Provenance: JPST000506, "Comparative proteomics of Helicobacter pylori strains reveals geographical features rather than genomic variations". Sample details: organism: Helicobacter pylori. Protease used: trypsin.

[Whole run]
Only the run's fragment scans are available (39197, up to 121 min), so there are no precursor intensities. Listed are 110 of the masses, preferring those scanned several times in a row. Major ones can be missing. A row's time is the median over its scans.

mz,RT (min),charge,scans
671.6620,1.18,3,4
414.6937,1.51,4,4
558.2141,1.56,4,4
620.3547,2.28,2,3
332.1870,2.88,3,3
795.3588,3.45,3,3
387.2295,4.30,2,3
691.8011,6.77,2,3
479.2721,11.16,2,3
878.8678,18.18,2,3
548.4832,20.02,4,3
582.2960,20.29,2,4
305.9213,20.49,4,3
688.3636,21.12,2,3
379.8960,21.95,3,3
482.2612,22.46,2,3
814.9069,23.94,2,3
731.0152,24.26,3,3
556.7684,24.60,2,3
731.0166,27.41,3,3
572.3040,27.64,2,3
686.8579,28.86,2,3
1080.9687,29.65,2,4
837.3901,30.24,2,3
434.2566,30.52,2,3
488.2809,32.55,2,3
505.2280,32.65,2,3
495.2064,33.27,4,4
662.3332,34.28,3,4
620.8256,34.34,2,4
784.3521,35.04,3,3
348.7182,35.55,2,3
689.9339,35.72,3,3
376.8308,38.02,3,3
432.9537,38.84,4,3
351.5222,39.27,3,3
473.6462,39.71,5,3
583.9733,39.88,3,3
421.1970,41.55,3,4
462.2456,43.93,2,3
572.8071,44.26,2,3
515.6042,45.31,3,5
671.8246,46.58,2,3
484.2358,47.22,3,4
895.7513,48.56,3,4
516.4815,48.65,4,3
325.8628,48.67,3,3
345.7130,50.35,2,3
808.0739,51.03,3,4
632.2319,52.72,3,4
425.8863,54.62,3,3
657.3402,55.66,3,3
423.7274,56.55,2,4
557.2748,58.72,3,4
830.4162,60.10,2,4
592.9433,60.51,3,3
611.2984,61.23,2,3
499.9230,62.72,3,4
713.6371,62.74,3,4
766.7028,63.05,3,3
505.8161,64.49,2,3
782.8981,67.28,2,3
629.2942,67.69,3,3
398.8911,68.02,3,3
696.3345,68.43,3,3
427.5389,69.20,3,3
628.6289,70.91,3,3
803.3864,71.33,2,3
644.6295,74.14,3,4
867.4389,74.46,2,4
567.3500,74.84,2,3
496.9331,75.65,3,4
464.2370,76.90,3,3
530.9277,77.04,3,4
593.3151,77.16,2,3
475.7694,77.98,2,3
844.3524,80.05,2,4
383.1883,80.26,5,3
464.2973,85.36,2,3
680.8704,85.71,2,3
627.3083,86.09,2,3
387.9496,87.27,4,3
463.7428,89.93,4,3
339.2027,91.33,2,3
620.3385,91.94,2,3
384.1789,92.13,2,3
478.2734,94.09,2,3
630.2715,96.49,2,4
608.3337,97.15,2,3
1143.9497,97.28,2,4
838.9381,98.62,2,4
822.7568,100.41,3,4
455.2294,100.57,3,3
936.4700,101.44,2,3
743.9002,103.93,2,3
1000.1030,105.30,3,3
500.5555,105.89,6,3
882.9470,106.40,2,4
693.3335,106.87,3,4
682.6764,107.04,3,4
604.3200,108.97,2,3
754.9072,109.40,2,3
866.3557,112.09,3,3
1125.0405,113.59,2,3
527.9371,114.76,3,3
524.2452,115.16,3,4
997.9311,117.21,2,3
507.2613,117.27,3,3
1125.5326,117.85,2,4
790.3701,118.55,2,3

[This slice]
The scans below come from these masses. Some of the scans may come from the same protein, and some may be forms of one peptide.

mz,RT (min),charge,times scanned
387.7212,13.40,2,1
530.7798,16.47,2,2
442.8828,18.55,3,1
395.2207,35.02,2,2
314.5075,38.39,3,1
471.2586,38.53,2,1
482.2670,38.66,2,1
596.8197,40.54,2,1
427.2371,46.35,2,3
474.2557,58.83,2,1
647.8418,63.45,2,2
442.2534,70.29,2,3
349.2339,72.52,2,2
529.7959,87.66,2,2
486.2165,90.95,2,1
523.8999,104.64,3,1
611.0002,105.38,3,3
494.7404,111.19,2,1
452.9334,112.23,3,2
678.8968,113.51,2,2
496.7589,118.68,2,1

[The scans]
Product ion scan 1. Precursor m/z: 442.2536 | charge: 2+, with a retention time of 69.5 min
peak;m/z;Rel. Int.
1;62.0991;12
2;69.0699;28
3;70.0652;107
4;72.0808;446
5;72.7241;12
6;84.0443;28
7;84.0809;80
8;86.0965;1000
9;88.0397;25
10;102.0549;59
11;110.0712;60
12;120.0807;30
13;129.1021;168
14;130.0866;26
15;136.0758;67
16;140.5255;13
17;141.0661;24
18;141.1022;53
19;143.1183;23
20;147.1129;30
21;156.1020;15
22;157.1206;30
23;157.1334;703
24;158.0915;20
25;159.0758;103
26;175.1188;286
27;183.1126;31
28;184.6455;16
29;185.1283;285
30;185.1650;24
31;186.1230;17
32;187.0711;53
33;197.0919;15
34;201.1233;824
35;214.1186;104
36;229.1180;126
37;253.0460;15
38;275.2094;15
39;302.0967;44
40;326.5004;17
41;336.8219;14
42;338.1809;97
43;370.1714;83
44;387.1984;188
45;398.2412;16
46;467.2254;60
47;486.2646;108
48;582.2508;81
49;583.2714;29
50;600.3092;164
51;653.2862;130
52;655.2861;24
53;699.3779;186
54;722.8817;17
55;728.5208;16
Putative peptide: AIVNVPDR
Estimated confidence: confident, 98%
Not ruled out: none
From: Ribosome-binding ATPase YchF (ychF, A0A1Q9J8R5)
Peak labels:
immonium P: 70.0652
immonium V: 72.0808
immonium L/I: 86.0965
immonium D: 88.0397
a2: 157.1334
y1-NH3: 158.0915
y1: 175.1188
b2: 185.1283
VN-CO internal: 186.1230
VN internal: 214.1186
y3-NH3: 370.1714
y3: 387.1984
b4: 398.2412
y4: 486.2646
y5: 600.3092
y6: 699.3779

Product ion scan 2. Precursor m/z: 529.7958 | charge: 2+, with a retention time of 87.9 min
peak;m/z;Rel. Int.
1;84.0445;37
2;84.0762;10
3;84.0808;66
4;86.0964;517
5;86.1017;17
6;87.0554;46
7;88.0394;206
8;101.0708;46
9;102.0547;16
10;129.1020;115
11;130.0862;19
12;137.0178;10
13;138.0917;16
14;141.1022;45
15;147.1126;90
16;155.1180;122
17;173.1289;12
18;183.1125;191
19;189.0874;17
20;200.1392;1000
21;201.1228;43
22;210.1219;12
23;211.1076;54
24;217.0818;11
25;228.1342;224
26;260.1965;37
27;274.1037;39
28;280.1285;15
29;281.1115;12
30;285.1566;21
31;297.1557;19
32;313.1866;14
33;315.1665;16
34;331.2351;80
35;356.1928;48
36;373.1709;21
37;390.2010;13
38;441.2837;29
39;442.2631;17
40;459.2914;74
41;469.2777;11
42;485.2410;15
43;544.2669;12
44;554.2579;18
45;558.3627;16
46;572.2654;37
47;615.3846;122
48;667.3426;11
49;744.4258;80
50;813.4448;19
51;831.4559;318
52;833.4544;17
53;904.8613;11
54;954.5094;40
Putative peptide: NLSEGVQALK
Estimated confidence: confident, 99%
Not ruled out: none
From: Lactate utilization protein C (B0X69_08030, A0A083YDS8)
Peak labels:
immonium E-H2O: 84.0445
immonium K-NH3: 84.0808
immonium L/I: 86.0964
a1: 87.0554
immonium Q: 101.0708
immonium E: 102.0547
y1-H2O: 129.1020
y1-NH3: 130.0862
y1: 147.1126
LS-CO internal: 173.1289
LS-H2O internal: 183.1125
SE-CO internal: 189.0874
a2: 200.1392
LS internal: 201.1228
b2-H2O: 210.1219
b2-NH3: 211.1076
SE internal: 217.0818
b2: 228.1342
y2: 260.1965
SEG internal: 274.1037
GVQ internal: 285.1566
b3-H2O: 297.1557
QAL internal: 313.1866
b3: 315.1665
y3: 331.2351
GVQA internal: 356.1928
SEGV internal: 373.1709
y4-H2O: 441.2837
y4-NH3: 442.2631
y4: 459.2914
y5: 558.3627
y6: 615.3846
y7: 744.4258
y8-H2O: 813.4448
y8: 831.4559

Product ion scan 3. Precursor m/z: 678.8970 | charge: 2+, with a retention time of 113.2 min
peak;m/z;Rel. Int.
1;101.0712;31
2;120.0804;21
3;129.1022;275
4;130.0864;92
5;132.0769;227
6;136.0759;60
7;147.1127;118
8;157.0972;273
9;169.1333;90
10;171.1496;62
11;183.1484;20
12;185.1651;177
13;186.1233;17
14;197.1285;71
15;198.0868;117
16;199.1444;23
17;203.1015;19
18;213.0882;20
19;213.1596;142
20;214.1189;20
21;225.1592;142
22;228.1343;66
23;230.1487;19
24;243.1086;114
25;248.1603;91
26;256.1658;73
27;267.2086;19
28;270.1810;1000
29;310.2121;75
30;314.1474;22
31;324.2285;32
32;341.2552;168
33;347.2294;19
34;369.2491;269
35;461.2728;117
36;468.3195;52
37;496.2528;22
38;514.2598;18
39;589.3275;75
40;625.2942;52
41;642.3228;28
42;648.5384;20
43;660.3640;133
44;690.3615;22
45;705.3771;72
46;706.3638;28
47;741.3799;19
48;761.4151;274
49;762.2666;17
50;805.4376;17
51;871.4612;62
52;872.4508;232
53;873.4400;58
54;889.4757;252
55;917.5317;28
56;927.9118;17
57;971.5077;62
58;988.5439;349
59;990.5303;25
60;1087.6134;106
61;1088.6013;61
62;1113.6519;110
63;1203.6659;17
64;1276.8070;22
Putative peptide: GVLVVQTAQNVTK
Estimated confidence: confident, 99%
Not ruled out: none
From: Large ribosomal subunit protein uL23 (rplW, P66119)
Peak labels:
immonium Q: 101.0712
a2: 129.1022
y1-NH3: 130.0864
y1: 147.1127
b2: 157.0972
VV-CO internal: 171.1496
VL-CO internal: 185.1651
NV-CO internal: 186.1233
VV internal: 199.1444
VL internal: 213.1596
NV internal: 214.1189
VQ internal: 228.1343
y2-H2O: 230.1487
QN internal: 243.1086
y2: 248.1603
b3: 270.1810
AQN internal: 314.1474
a4: 341.2552
y3: 347.2294
b4: 369.2491
y4: 461.2728
b5: 468.3195
y5: 589.3275
y6: 660.3640
y7: 761.4151
y8-H2O: 871.4612
y8-NH3: 872.4508
y8: 889.4757
y9-NH3: 971.5077
y9: 988.5439
y10: 1087.6134

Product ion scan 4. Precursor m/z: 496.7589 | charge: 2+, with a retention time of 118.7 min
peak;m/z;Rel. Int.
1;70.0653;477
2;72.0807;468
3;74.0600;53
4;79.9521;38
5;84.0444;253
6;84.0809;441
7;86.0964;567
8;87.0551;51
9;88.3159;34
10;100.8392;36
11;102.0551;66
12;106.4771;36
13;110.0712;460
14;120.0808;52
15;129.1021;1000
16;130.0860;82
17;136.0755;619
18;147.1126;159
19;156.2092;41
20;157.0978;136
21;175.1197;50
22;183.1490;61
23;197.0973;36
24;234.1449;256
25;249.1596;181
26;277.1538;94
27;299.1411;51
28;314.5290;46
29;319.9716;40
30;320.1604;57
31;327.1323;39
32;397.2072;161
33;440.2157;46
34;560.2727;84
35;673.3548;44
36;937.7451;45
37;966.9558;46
Putative peptide: GVYLYYSK
Estimated confidence: probable, 95%
Not ruled out: none
From: PDZ domain-containing protein (HPATCC43504_00229, A0AAD1DAH0)
Peak labels:
immonium V: 72.0807
immonium K-NH3: 84.0809
immonium L/I: 86.0964
a2: 129.1021
y1-NH3: 130.0860
immonium Y: 136.0755
y1: 147.1126
b2: 157.0978
y2: 234.1449
YL-CO internal: 249.1596
YL internal: 277.1538
YY-CO internal: 299.1411
b3: 320.1604
YY internal: 327.1323
y3: 397.2072
YLY internal: 440.2157
y4: 560.2727
y5: 673.3548

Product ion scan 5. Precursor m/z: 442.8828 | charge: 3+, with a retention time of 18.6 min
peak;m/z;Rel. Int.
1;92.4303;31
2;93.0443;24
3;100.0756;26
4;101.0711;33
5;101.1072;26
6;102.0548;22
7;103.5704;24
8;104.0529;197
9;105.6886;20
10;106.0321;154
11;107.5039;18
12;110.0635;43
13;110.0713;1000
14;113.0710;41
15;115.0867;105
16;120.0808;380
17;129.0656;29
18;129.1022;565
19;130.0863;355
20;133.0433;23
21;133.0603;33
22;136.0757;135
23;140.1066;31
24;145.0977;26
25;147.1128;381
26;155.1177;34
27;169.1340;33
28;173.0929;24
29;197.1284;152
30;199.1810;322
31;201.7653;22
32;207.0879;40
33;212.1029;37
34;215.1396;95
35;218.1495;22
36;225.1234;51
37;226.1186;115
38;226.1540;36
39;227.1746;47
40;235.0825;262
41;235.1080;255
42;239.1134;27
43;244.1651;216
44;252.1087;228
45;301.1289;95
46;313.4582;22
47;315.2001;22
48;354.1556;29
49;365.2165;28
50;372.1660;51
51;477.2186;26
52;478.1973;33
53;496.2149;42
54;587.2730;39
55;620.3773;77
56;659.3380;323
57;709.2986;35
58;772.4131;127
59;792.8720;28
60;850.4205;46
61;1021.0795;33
Putative peptide: NHPQFSNHFAK
Estimated confidence: confident, 98%
Not ruled out: none
From: Carbonic anhydrase (cynT, O24855)
Peak labels:
immonium Q: 101.0711
immonium K: 101.1072
immonium H: 110.0713
immonium F: 120.0808
y1-H2O: 129.1022
y1-NH3: 130.0863
y1: 147.1128
y2: 218.1495
PQ internal: 226.1186
b2-NH3: 235.0825
FS internal: 235.1080
b4(2+): 239.1134
b2: 252.1087
y3: 365.2165
b4: 477.2186
y7: 850.4205

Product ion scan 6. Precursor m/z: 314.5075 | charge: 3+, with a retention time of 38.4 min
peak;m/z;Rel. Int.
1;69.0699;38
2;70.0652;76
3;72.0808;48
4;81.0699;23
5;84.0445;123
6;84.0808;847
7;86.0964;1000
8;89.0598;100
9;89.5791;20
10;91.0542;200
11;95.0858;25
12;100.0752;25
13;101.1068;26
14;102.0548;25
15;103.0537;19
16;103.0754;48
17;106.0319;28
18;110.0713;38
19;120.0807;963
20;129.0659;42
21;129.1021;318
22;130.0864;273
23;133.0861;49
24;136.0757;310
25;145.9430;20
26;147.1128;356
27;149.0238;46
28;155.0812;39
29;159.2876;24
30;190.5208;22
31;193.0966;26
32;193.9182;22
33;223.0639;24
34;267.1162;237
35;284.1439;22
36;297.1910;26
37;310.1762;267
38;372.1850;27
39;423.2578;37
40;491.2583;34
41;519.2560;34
Putative peptide: KEGGFLYK
Estimated confidence: probable, 90%
Not ruled out: none
From: NADH-quinone oxidoreductase subunit L (EC574_07070, A0A438ZEM9)
Peak labels:
immonium E-H2O: 84.0445
immonium K-NH3: 84.0808
immonium L/I: 86.0964
a1: 101.1068
immonium E: 102.0548
immonium F: 120.0807
y1-H2O: 129.1021
y1-NH3: 130.0864
immonium Y: 136.0757
y1: 147.1128
y2: 310.1762
b4: 372.1850
y3: 423.2578
a5: 491.2583
b5: 519.2560

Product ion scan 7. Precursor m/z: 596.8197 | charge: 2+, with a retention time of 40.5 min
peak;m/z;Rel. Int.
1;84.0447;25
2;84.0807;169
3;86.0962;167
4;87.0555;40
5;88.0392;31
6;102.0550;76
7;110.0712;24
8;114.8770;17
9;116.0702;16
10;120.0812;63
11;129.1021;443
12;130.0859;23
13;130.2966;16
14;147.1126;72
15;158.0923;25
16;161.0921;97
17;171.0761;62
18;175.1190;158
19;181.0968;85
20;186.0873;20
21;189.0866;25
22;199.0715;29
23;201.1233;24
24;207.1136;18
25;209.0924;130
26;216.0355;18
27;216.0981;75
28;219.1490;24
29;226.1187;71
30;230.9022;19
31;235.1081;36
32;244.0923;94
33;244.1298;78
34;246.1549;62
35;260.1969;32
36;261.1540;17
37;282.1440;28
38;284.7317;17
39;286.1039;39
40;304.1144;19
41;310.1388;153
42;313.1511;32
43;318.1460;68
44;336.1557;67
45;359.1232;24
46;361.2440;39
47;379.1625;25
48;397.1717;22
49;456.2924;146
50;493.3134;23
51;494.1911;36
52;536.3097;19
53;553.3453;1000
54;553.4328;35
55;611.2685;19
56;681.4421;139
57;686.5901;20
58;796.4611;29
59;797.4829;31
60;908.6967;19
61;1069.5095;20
Putative peptide: (pyro)-QPTSDKPPIAR
Estimated confidence: confident, 99%
Not ruled out: none
From: tRNA 2-thiocytidine(32) synthetase TtcA (RGC53_07425, A0A0B2EHT0)
Peak labels:
a1: 84.0447
immonium K-NH3: 84.0807
immonium L/I: 86.0962
immonium D: 88.0392
y1-NH3: 158.0923
TS-CO internal: 161.0921
TS-H2O internal: 171.0761
y1: 175.1190
a2: 181.0968
TS internal: 189.0866
b2: 209.0924
DK internal: 244.1298
y2: 246.1549
a3: 282.1440
TSD-H2O internal: 286.1039
TSD internal: 304.1144
b3: 310.1388
b4-H2O: 379.1625
b4: 397.1717
y4: 456.2924
b5-H2O: 494.1911
y5: 553.3453
y6: 681.4421
y7: 796.4611

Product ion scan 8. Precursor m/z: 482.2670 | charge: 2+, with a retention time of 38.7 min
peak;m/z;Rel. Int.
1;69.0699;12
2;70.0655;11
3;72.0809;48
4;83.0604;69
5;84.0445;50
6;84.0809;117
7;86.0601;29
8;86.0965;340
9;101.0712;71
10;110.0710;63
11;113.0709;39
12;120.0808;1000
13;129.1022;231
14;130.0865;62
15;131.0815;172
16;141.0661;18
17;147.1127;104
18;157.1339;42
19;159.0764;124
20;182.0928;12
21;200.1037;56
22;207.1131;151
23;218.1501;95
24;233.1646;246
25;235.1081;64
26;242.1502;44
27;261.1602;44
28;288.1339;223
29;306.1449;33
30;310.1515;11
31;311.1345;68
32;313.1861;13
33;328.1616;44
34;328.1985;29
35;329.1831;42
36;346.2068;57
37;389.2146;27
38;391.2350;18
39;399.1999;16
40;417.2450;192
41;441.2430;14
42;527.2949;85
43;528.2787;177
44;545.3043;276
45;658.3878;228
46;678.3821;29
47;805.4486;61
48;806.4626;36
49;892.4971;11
Putative peptide: ASFIQAQAK
Estimated confidence: confident, 99%
Not ruled out: none
From: Demethylmenaquinone methyltransferase (ubiE, A0AAD1D9T5)
Peak labels:
immonium Q-NH3: 84.0445
immonium K-NH3: 84.0809
immonium L/I: 86.0965
immonium Q: 101.0712
immonium F: 120.0808
y1-H2O: 129.1022
y1-NH3: 130.0865
a2: 131.0815
b2-H2O: 141.0661
y1: 147.1127
b2: 159.0764
QA internal: 200.1037
SF-CO internal: 207.1131
y2: 218.1501
FI-CO internal: 233.1646
SF internal: 235.1081
IQ internal: 242.1502
FI internal: 261.1602
b3-H2O: 288.1339
b3: 306.1449
IQA internal: 313.1861
QAQ internal: 328.1616
y3-H2O: 328.1985
y3-NH3: 329.1831
y3: 346.2068
QAQA internal: 399.1999
y4: 417.2450
IQAQ internal: 441.2430
y5-NH3: 528.2787
y5: 545.3043
y6: 658.3878
y7: 805.4486
y8: 892.4971

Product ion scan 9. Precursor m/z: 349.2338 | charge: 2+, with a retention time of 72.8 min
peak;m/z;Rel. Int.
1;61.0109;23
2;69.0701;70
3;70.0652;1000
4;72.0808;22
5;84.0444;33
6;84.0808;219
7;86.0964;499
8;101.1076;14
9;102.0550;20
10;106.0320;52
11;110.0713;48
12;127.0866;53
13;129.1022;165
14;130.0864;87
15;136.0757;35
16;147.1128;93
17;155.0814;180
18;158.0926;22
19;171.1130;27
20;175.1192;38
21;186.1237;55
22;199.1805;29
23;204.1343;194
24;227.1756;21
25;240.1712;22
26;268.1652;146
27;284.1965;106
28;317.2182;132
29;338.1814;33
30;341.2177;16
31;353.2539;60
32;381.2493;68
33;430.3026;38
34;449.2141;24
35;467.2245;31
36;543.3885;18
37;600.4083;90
Putative peptide: PGLIIGK
Estimated confidence: confident, 99%
Not ruled out: none
From: Small ribosomal subunit protein uS3 (rpsC, P56010)
Peak labels:
immonium P: 70.0652
immonium K-NH3: 84.0808
immonium L/I: 86.0964
immonium K: 101.1076
a2: 127.0866
y1-H2O: 129.1022
y1-NH3: 130.0864
y1: 147.1128
b2: 155.0814
GL internal: 171.1130
y2-H2O: 186.1237
LI-CO internal: 199.1805
y2: 204.1343
LI internal: 227.1756
a3: 240.1712
b3: 268.1652
GLI internal: 284.1965
y3: 317.2182
a4: 353.2539
b4: 381.2493
y4: 430.3026
y5: 543.3885
y6: 600.4083

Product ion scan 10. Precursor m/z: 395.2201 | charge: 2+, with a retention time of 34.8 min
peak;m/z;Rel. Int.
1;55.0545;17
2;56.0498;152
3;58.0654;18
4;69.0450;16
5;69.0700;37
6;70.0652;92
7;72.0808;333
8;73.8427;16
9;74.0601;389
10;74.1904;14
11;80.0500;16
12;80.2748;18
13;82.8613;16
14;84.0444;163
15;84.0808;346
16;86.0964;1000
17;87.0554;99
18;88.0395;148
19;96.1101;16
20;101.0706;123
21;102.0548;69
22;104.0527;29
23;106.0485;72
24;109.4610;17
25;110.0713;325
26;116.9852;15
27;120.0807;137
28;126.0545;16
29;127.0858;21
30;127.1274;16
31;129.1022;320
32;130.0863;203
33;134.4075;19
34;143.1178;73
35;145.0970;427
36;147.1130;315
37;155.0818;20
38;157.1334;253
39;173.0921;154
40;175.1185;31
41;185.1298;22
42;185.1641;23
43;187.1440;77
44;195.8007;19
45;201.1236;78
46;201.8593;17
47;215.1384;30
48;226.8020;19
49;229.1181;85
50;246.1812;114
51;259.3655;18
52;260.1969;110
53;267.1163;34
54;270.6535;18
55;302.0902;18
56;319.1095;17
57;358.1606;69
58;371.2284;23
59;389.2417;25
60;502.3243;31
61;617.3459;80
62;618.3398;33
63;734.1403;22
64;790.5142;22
Putative peptide: TADIELK
Estimated confidence: confident, 98%
Not ruled out: none
From: Lactate utilization protein C (B0X69_08030, A0A083YDS8)
Peak labels:
a1: 74.0601
immonium E-H2O: 84.0444
immonium K-NH3: 84.0808
immonium L/I: 86.0964
immonium D: 88.0395
immonium E: 102.0548
y1-H2O: 129.1022
y1-NH3: 130.0863
a2: 145.0970
y1: 147.1130
b2-H2O: 155.0818
b2: 173.0921
DI-CO internal: 201.1236
DI internal: 229.1181
y2: 260.1969
DIE internal: 358.1606
y3-H2O: 371.2284
y3: 389.2417
y4: 502.3243
y5: 617.3459

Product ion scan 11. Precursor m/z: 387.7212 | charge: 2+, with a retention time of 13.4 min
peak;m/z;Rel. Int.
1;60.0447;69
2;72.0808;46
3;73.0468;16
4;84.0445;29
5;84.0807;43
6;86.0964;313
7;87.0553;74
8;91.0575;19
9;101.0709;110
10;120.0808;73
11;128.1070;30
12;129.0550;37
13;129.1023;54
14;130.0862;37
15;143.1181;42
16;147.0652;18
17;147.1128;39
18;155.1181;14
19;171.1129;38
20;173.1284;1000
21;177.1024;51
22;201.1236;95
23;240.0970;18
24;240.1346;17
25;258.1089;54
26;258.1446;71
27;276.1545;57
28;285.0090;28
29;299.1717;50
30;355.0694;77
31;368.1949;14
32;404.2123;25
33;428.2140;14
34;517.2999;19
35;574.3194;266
Putative peptide: SLGLQEK
Estimated confidence: confident, 99%
Not ruled out: none
From: Large ribosomal subunit protein uL23 (rplW, P66119)
Peak labels:
a1: 60.0447
immonium E-H2O: 84.0445
immonium K-NH3: 84.0807
immonium L/I: 86.0964
immonium Q: 101.0709
y1-H2O: 129.1023
y1-NH3: 130.0862
LG-CO internal: 143.1181
y1: 147.1128
LG internal: 171.1129
a2: 173.1284
b2: 201.1236
QE-H2O internal: 240.0970
b3-H2O: 240.1346
QE internal: 258.1089
b3: 258.1446
y2: 276.1545
GLQ internal: 299.1717
y3: 404.2123
GLQE internal: 428.2140
y4: 517.2999
y5: 574.3194

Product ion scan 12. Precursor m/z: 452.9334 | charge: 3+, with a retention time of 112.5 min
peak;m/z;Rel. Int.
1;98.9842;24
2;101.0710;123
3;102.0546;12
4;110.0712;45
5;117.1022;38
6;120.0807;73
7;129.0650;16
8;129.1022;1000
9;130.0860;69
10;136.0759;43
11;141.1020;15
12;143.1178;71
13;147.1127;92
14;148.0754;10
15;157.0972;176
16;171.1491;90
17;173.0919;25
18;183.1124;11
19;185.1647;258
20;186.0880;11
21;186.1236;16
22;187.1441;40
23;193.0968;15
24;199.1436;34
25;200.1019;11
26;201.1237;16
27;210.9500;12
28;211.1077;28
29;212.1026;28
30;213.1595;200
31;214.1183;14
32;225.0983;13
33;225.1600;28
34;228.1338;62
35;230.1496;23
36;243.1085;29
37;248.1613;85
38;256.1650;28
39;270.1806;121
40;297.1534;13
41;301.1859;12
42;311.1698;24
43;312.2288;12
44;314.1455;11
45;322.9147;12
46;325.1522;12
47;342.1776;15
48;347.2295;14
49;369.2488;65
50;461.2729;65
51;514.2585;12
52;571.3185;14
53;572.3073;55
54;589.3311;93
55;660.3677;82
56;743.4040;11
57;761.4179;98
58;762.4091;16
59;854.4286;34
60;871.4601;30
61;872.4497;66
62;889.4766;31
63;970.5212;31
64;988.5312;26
Same neutral mass as scan 3, at another charge. Shared peaks include scan 3's y2, y3, y4, y5, y6, y7, y8 and y9.
Putative peptide: GVLVVQTAQNVTK
Estimated confidence: confident, 99%
Not ruled out: none
From: Large ribosomal subunit protein uL23 (rplW, P66119)
Peak labels:
immonium Q: 101.0710
a2: 129.1022
y1-NH3: 130.0860
y1: 147.1127
b2: 157.0972
VV-CO internal: 171.1491
TA internal: 173.0919
VT-H2O internal: 183.1124
VL-CO internal: 185.1647
NV-CO internal: 186.1236
VV internal: 199.1436
AQ internal: 200.1019
VT internal: 201.1237
VL internal: 213.1595
NV internal: 214.1183
VQ internal: 228.1338
y2-H2O: 230.1496
QN internal: 243.1085
y2: 248.1613
b3: 270.1806
VLV internal: 312.2288
AQN internal: 314.1455
QNV internal: 342.1776
y3: 347.2295
b4: 369.2488
y4: 461.2729
y5-H2O: 571.3185
y5-NH3: 572.3073
y5: 589.3311
y6: 660.3677
y7-H2O: 743.4040
y7: 761.4179
y8-H2O: 871.4601
y8-NH3: 872.4497
y8: 889.4766
y9-H2O: 970.5212
y9: 988.5312

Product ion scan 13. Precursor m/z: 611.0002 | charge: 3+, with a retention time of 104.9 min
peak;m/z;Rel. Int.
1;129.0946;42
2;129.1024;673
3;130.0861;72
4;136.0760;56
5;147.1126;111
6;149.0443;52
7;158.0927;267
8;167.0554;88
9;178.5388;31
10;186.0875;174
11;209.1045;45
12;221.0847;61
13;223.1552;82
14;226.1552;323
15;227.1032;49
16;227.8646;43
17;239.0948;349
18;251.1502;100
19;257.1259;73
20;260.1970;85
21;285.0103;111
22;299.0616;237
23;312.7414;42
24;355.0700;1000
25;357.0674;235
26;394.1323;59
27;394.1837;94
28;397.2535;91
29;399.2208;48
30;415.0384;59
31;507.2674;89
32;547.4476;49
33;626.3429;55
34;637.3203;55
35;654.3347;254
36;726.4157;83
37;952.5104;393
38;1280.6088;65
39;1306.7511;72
Putative peptide: NAAHLFPKPEETVHLK
Estimated confidence: confident, 99%
Not ruled out: none
From: Energy transducer TonB (BIZ48_04430, A0A1Q9J920)
Peak labels:
y1-H2O: 129.1024
y1-NH3: 130.0861
y1: 147.1126
a2: 158.0927
b2: 186.0875
b3: 257.1259
y2: 260.1970
b4: 394.1837
y3: 397.2535
b5: 507.2674
a6: 626.3429
b6: 654.3347
y6: 726.4157
y8: 952.5104

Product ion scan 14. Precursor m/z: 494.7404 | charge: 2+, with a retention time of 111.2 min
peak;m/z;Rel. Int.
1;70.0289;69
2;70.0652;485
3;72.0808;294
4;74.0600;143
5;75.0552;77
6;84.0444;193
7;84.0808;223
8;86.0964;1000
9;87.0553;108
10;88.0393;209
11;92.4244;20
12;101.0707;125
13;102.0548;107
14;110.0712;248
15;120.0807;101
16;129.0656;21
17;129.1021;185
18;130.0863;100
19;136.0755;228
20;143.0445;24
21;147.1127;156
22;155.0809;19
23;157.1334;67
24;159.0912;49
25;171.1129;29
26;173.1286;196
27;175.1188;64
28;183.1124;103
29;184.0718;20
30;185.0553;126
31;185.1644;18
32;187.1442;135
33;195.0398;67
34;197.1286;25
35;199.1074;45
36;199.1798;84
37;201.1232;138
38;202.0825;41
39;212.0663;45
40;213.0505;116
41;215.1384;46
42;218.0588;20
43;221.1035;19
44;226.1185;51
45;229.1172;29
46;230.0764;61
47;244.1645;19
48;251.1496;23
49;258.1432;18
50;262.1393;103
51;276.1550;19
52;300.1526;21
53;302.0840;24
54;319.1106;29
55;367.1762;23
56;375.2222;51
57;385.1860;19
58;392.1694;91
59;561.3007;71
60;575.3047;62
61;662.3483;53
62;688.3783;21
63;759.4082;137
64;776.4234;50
Putative peptide: DNPTWLDK
Estimated confidence: confident, 99%
Not ruled out: none
From: Demethylmenaquinone methyltransferase (ubiE, A0AAD1D9T5)
Peak labels:
immonium P: 70.0652
immonium T: 74.0600
immonium K-NH3: 84.0808
immonium L/I: 86.0964
immonium N: 87.0553
a1: 88.0393
y1-H2O: 129.1021
y1-NH3: 130.0863
y1: 147.1127
immonium W: 159.0912
PT-CO internal: 171.1129
PT internal: 199.1074
LD-CO internal: 201.1232
a2: 202.0825
b2-H2O: 212.0663
b2-NH3: 213.0505
LD internal: 229.1172
b2: 230.0764
y2: 262.1393
PTW-H2O internal: 367.1762
y3: 375.2222
PTW internal: 385.1860
y4: 561.3007
y5: 662.3483
y6: 759.4082

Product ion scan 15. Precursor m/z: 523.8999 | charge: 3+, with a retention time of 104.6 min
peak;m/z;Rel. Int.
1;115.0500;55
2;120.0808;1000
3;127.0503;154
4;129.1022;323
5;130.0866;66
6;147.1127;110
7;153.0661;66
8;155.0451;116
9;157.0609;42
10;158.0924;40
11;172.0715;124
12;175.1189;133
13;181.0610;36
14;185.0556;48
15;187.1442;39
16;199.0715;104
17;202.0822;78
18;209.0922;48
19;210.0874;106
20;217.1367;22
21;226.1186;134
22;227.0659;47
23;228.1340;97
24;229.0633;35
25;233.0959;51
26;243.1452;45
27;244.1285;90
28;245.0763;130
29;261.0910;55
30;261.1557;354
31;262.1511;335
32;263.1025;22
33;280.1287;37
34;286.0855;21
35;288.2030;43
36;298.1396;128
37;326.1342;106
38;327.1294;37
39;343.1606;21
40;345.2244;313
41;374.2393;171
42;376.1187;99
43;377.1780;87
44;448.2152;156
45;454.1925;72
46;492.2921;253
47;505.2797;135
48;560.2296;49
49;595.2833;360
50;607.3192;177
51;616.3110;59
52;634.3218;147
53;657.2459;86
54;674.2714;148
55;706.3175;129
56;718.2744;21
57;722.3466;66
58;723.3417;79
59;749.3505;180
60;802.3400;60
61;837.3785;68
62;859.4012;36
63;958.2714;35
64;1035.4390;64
Putative peptide: SNKDDNFDEMINK
Estimated confidence: confident, 99%
Not ruled out: none
From: Sodium:calcium antiporter (B0X56_03555, A0ABD6QXC4)
Peak labels:
immonium F: 120.0808
y1-H2O: 129.1022
y1-NH3: 130.0866
y1: 147.1127
b2-NH3: 185.0556
b2: 202.0822
y2-H2O: 243.1452
y2-NH3: 244.1285
y2: 261.1557
y3: 374.2393
DEM internal: 376.1187
y4: 505.2797
b5: 560.2296
y5-H2O: 616.3110
y5: 634.3218
b6-NH3: 657.2459
b6: 674.2714
y6: 749.3505

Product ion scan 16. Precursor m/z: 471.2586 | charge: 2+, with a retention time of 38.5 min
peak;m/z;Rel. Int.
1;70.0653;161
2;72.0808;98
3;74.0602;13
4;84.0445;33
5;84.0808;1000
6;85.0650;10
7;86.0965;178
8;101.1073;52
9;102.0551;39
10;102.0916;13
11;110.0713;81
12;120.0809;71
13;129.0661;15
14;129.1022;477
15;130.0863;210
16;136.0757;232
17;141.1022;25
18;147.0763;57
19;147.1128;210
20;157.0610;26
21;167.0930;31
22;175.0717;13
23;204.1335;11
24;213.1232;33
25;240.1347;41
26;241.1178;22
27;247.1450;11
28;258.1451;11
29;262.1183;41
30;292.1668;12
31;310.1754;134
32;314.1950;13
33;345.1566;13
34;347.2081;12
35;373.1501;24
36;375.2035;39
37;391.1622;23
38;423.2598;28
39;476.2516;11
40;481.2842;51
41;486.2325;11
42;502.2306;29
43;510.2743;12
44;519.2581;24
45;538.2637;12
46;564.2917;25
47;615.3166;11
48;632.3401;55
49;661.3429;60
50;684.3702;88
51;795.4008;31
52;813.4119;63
The same neutral mass as scan 6, in a different charge state and at about the same time. The peaks in common include scan 6's b5, y1, y2 and y3.
Putative peptide: KEGGFLYK
Estimated confidence: confident, 99%
Not ruled out: none
From: NADH-quinone oxidoreductase subunit L (EC574_07070, A0A438ZEM9)
Peak labels:
immonium E-H2O: 84.0445
immonium K-NH3: 84.0808
immonium L/I: 86.0965
a1: 101.1073
immonium E: 102.0551
immonium F: 120.0809
y1-H2O: 129.1022
y1-NH3: 130.0863
immonium Y: 136.0757
y1: 147.1128
b2-H2O: 240.1347
b2-NH3: 241.1178
b2: 258.1451
GGF internal: 262.1183
y2-H2O: 292.1668
y2: 310.1754
GGFL internal: 375.2035
EGGF internal: 391.1622
y3: 423.2598
b5-NH3: 502.2306
b5: 519.2581
b6-NH3: 615.3166
b6: 632.3401
y6: 684.3702
b7: 795.4008
y7: 813.4119

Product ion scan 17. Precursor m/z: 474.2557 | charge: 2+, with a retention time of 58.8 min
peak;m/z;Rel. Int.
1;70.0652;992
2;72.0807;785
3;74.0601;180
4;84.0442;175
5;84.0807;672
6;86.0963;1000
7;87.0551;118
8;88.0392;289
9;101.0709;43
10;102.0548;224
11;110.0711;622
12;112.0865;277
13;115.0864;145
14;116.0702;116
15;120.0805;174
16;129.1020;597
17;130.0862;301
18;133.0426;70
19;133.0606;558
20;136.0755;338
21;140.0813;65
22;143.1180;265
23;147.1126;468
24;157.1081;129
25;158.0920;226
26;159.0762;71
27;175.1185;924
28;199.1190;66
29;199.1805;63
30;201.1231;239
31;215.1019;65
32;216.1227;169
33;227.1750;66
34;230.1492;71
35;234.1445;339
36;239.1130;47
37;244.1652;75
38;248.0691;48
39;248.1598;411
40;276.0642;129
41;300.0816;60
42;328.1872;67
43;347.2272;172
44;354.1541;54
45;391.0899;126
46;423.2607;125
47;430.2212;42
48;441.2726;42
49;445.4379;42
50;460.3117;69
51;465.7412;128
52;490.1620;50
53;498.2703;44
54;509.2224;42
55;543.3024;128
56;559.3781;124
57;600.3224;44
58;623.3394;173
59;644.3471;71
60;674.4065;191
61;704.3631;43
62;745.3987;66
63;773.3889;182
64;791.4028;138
Putative peptide: RSWLTER
Estimated confidence: confident, 99%
Not ruled out: none
From: Carbonic anhydrase (cynT, O24855)
Peak labels:
immonium T: 74.0601
immonium E-H2O: 84.0442
immonium L/I: 86.0963
immonium E: 102.0548
immonium R-NH3: 112.0865
y1-H2O: 157.1081
y1-NH3: 158.0920
y1: 175.1185
b3: 430.2212
p-NH3(2+): 465.7412
b4: 543.3024
b5: 644.3471
y5: 704.3631
a6: 745.3987
b6: 773.3889
y6: 791.4028

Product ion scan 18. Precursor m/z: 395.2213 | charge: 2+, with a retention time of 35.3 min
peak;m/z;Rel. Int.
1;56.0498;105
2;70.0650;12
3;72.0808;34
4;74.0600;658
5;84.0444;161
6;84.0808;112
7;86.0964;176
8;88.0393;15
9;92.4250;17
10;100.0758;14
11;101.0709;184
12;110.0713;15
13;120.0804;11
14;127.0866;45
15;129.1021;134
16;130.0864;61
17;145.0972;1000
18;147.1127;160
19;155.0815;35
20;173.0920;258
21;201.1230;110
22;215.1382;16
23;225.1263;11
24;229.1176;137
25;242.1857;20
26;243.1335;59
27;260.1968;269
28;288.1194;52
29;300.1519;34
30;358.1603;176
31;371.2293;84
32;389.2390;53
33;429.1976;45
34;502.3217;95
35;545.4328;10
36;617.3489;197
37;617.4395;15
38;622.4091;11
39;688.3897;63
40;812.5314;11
The same precursor as scan 10. Shared peaks include that scan's b2, y1, y2, y3, y4 and y5.
Putative peptide: TADIELK
Estimated confidence: confident, 99%
Not ruled out: none
From: Lactate utilization protein C (B0X69_08030, A0A083YDS8)
Peak labels:
a1: 74.0600
immonium E-H2O: 84.0444
immonium K-NH3: 84.0808
immonium L/I: 86.0964
immonium D: 88.0393
y1-H2O: 129.1021
y1-NH3: 130.0864
a2: 145.0972
y1: 147.1127
b2-H2O: 155.0815
b2: 173.0920
DI-CO internal: 201.1230
IE-CO internal: 215.1382
DI internal: 229.1176
y2-H2O: 242.1857
IE internal: 243.1335
y2: 260.1968
b3: 288.1194
DIE internal: 358.1603
y3-H2O: 371.2293
y3: 389.2390
ADIE internal: 429.1976
y4: 502.3217
y5: 617.3489
y6: 688.3897

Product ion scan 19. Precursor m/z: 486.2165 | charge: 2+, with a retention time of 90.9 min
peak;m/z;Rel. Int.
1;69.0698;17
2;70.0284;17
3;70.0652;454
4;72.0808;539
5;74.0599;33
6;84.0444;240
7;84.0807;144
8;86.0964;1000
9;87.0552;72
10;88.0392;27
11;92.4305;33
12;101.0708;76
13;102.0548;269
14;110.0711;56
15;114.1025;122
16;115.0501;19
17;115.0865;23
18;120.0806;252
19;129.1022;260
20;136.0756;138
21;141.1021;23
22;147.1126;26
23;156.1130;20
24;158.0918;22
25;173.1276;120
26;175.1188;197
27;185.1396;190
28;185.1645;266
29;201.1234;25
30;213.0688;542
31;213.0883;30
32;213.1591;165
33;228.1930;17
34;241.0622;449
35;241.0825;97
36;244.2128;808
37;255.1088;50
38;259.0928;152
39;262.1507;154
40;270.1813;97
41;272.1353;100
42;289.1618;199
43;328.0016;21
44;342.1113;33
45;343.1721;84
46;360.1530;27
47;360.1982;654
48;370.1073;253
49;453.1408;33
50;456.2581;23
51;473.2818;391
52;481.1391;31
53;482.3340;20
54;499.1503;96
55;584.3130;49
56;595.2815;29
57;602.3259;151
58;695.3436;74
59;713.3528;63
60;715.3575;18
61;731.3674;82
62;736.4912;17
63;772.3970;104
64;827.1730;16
Putative peptide: C(pyrocam)PEELANR
Estimated confidence: likely, 75%
Not ruled out: something else (unlikely, 25%)
From: 3-oxoacyl-[acyl-carrier-protein] synthase 2 (EC547_02795, A0AB37UZL3), if the peptide is right
Peak labels:
immonium P: 70.0652
immonium E-H2O: 84.0444
immonium L/I: 86.0964
immonium N: 87.0552
immonium E: 102.0548
y1-NH3: 158.0918
y1: 175.1188
a2: 213.0688
b2: 241.0622
EE-H2O internal: 241.0825
EE internal: 259.0928
y2-NH3: 272.1353
y2: 289.1618
a3: 342.1113
y3-NH3: 343.1721
y3: 360.1982
b3: 370.1073
y4-NH3: 456.2581
y4: 473.2818
b4-H2O: 481.1391
b4: 499.1503
y5-H2O: 584.3130
y5: 602.3259
y6-H2O: 713.3528
y6: 731.3674

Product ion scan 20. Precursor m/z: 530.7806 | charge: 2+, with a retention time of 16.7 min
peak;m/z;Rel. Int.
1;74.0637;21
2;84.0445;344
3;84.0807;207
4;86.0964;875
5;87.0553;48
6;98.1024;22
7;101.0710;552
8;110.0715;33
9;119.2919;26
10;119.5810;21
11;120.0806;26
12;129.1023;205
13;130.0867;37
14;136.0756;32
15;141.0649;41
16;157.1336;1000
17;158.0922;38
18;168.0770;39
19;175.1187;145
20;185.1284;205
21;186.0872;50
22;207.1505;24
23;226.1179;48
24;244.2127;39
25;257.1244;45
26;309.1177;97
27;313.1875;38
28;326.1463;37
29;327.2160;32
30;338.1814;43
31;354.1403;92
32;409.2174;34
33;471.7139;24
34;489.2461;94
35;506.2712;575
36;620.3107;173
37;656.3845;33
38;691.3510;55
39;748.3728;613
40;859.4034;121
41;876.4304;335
Putative peptide: AIQGANPAYR
Estimated confidence: confident, 99%
Not ruled out: none
From: Lactate utilization protein C (B0X69_08030, A0A083YDS8)
Peak labels:
immonium Q-NH3: 84.0445
immonium L/I: 86.0964
immonium N: 87.0553
immonium Q: 101.0710
immonium Y: 136.0756
a2: 157.1336
y1-NH3: 158.0922
y1: 175.1187
b2: 185.1284
QG internal: 186.0872
QGA internal: 257.1244
b3: 313.1875
y2: 338.1814
y3: 409.2174
y4-NH3: 489.2461
y4: 506.2712
y5: 620.3107
y6: 691.3510
y7: 748.3728
y8-NH3: 859.4034
y8: 876.4304

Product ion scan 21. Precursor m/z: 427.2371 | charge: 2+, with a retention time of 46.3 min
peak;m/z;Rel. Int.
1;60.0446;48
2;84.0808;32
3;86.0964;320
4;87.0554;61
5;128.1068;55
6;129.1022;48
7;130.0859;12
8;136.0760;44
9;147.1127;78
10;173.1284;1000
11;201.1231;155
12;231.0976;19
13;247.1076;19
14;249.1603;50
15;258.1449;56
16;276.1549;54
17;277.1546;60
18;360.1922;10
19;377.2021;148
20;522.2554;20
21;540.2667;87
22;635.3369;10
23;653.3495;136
Putative peptide: SILYTEK
Estimated confidence: confident, 99%
Not ruled out: none
From: Large ribosomal subunit protein uL23 (rplW, P66119)
Peak labels:
a1: 60.0446
immonium K-NH3: 84.0808
immonium L/I: 86.0964
y1-H2O: 129.1022
y1-NH3: 130.0859
immonium Y: 136.0760
y1: 147.1127
a2: 173.1284
b2: 201.1231
TE internal: 231.0976
LY-CO internal: 249.1603
y2-H2O: 258.1449
y2: 276.1549
LY internal: 277.1546
y3: 377.2021
y4-H2O: 522.2554
y4: 540.2667
y5-H2O: 635.3369
y5: 653.3495

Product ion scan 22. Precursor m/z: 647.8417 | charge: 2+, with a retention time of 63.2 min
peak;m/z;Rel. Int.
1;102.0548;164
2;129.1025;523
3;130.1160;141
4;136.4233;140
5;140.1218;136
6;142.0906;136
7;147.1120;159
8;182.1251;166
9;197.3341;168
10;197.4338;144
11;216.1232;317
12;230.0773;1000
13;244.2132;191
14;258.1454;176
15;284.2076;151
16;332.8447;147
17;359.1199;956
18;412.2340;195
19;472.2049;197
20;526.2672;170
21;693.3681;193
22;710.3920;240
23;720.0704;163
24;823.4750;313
Putative peptide: NDEILAINHQK
Estimated confidence: confident, 99%
Not ruled out: none
From: PDZ domain-containing protein (HPATCC43504_00229, A0AAD1DAH0)
Peak labels:
immonium E: 102.0548
y1-H2O: 129.1025
y1: 147.1120
b2: 230.0773
y2-NH3: 258.1454
b3: 359.1199
y3: 412.2340
b4: 472.2049
y4: 526.2672
y6-NH3: 693.3681
y6: 710.3920
y7: 823.4750

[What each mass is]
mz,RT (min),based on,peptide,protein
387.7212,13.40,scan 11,SLGLQEK,rplW
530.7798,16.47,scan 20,AIQGANPAYR,Lactate utilization protein C (A0A083YDS8)
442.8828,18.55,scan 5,NHPQFSNHFAK,cynT
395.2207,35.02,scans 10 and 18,TADIELK,Lactate utilization protein C (A0A083YDS8)
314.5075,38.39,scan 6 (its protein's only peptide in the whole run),KEGGFLYK,NADH-quinone oxidoreductase subunit L (A0A438ZEM9) (rests on one peptide)
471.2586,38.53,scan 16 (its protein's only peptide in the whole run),KEGGFLYK,NADH-quinone oxidoreductase subunit L (A0A438ZEM9) (rests on one peptide)
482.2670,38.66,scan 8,ASFIQAQAK,ubiE
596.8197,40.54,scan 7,(pyro)-QPTSDKPPIAR,tRNA 2-thiocytidine(32) synthetase TtcA (A0A0B2EHT0)
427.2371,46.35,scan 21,SILYTEK,rplW
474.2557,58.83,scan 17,RSWLTER,cynT
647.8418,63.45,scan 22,NDEILAINHQK,PDZ domain-containing protein (A0AAD1DAH0)
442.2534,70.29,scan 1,AIVNVPDR,ychF
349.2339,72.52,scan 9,PGLIIGK,rpsC
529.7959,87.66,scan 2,NLSEGVQALK,Lactate utilization protein C (A0A083YDS8)
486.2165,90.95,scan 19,C(pyrocam)PEELANR (uncertain),"3-oxoacyl-[acyl-carrier-protein] synthase 2 (A0AB37UZL3), if the peptide is right"
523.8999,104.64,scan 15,SNKDDNFDEMINK,Sodium:calcium antiporter (A0ABD6QXC4)
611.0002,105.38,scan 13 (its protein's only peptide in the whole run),NAAHLFPKPEETVHLK,Energy transducer TonB (A0A1Q9J920) (rests on one peptide)
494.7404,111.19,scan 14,DNPTWLDK,ubiE
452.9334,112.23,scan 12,GVLVVQTAQNVTK,rplW
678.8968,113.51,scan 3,GVLVVQTAQNVTK,rplW
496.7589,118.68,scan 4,GVYLYYSK,PDZ domain-containing protein (A0AAD1DAH0)

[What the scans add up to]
- Scans 2, 10, 18 and 20: 3 peptides of Lactate utilization protein C (B0X69_08030, A0A083YDS8). These scans cover residues 18-27, 159-168 and 189-195 of its 211 residues.
- Scans 3, 11, 12 and 21: 3 peptides of Large ribosomal subunit protein uL23 (rplW, P66119). These scans cover residues 9-35 of its 93 residues.
- Scans 4 and 22: 2 peptides of PDZ domain-containing protein (HPATCC43504_00229, A0AAD1DAH0). These scans cover residues 46-53 and 197-207 of its 331 residues.
- Scans 5 and 17: 2 peptides of Carbonic anhydrase (cynT, O24855). These scans cover residues 139-156 of its 221 residues.
- Scans 8 and 14: 2 peptides of Demethylmenaquinone methyltransferase (ubiE, A0AAD1D9T5). These scans cover residues 107-115 and 166-173 of its 243 residues.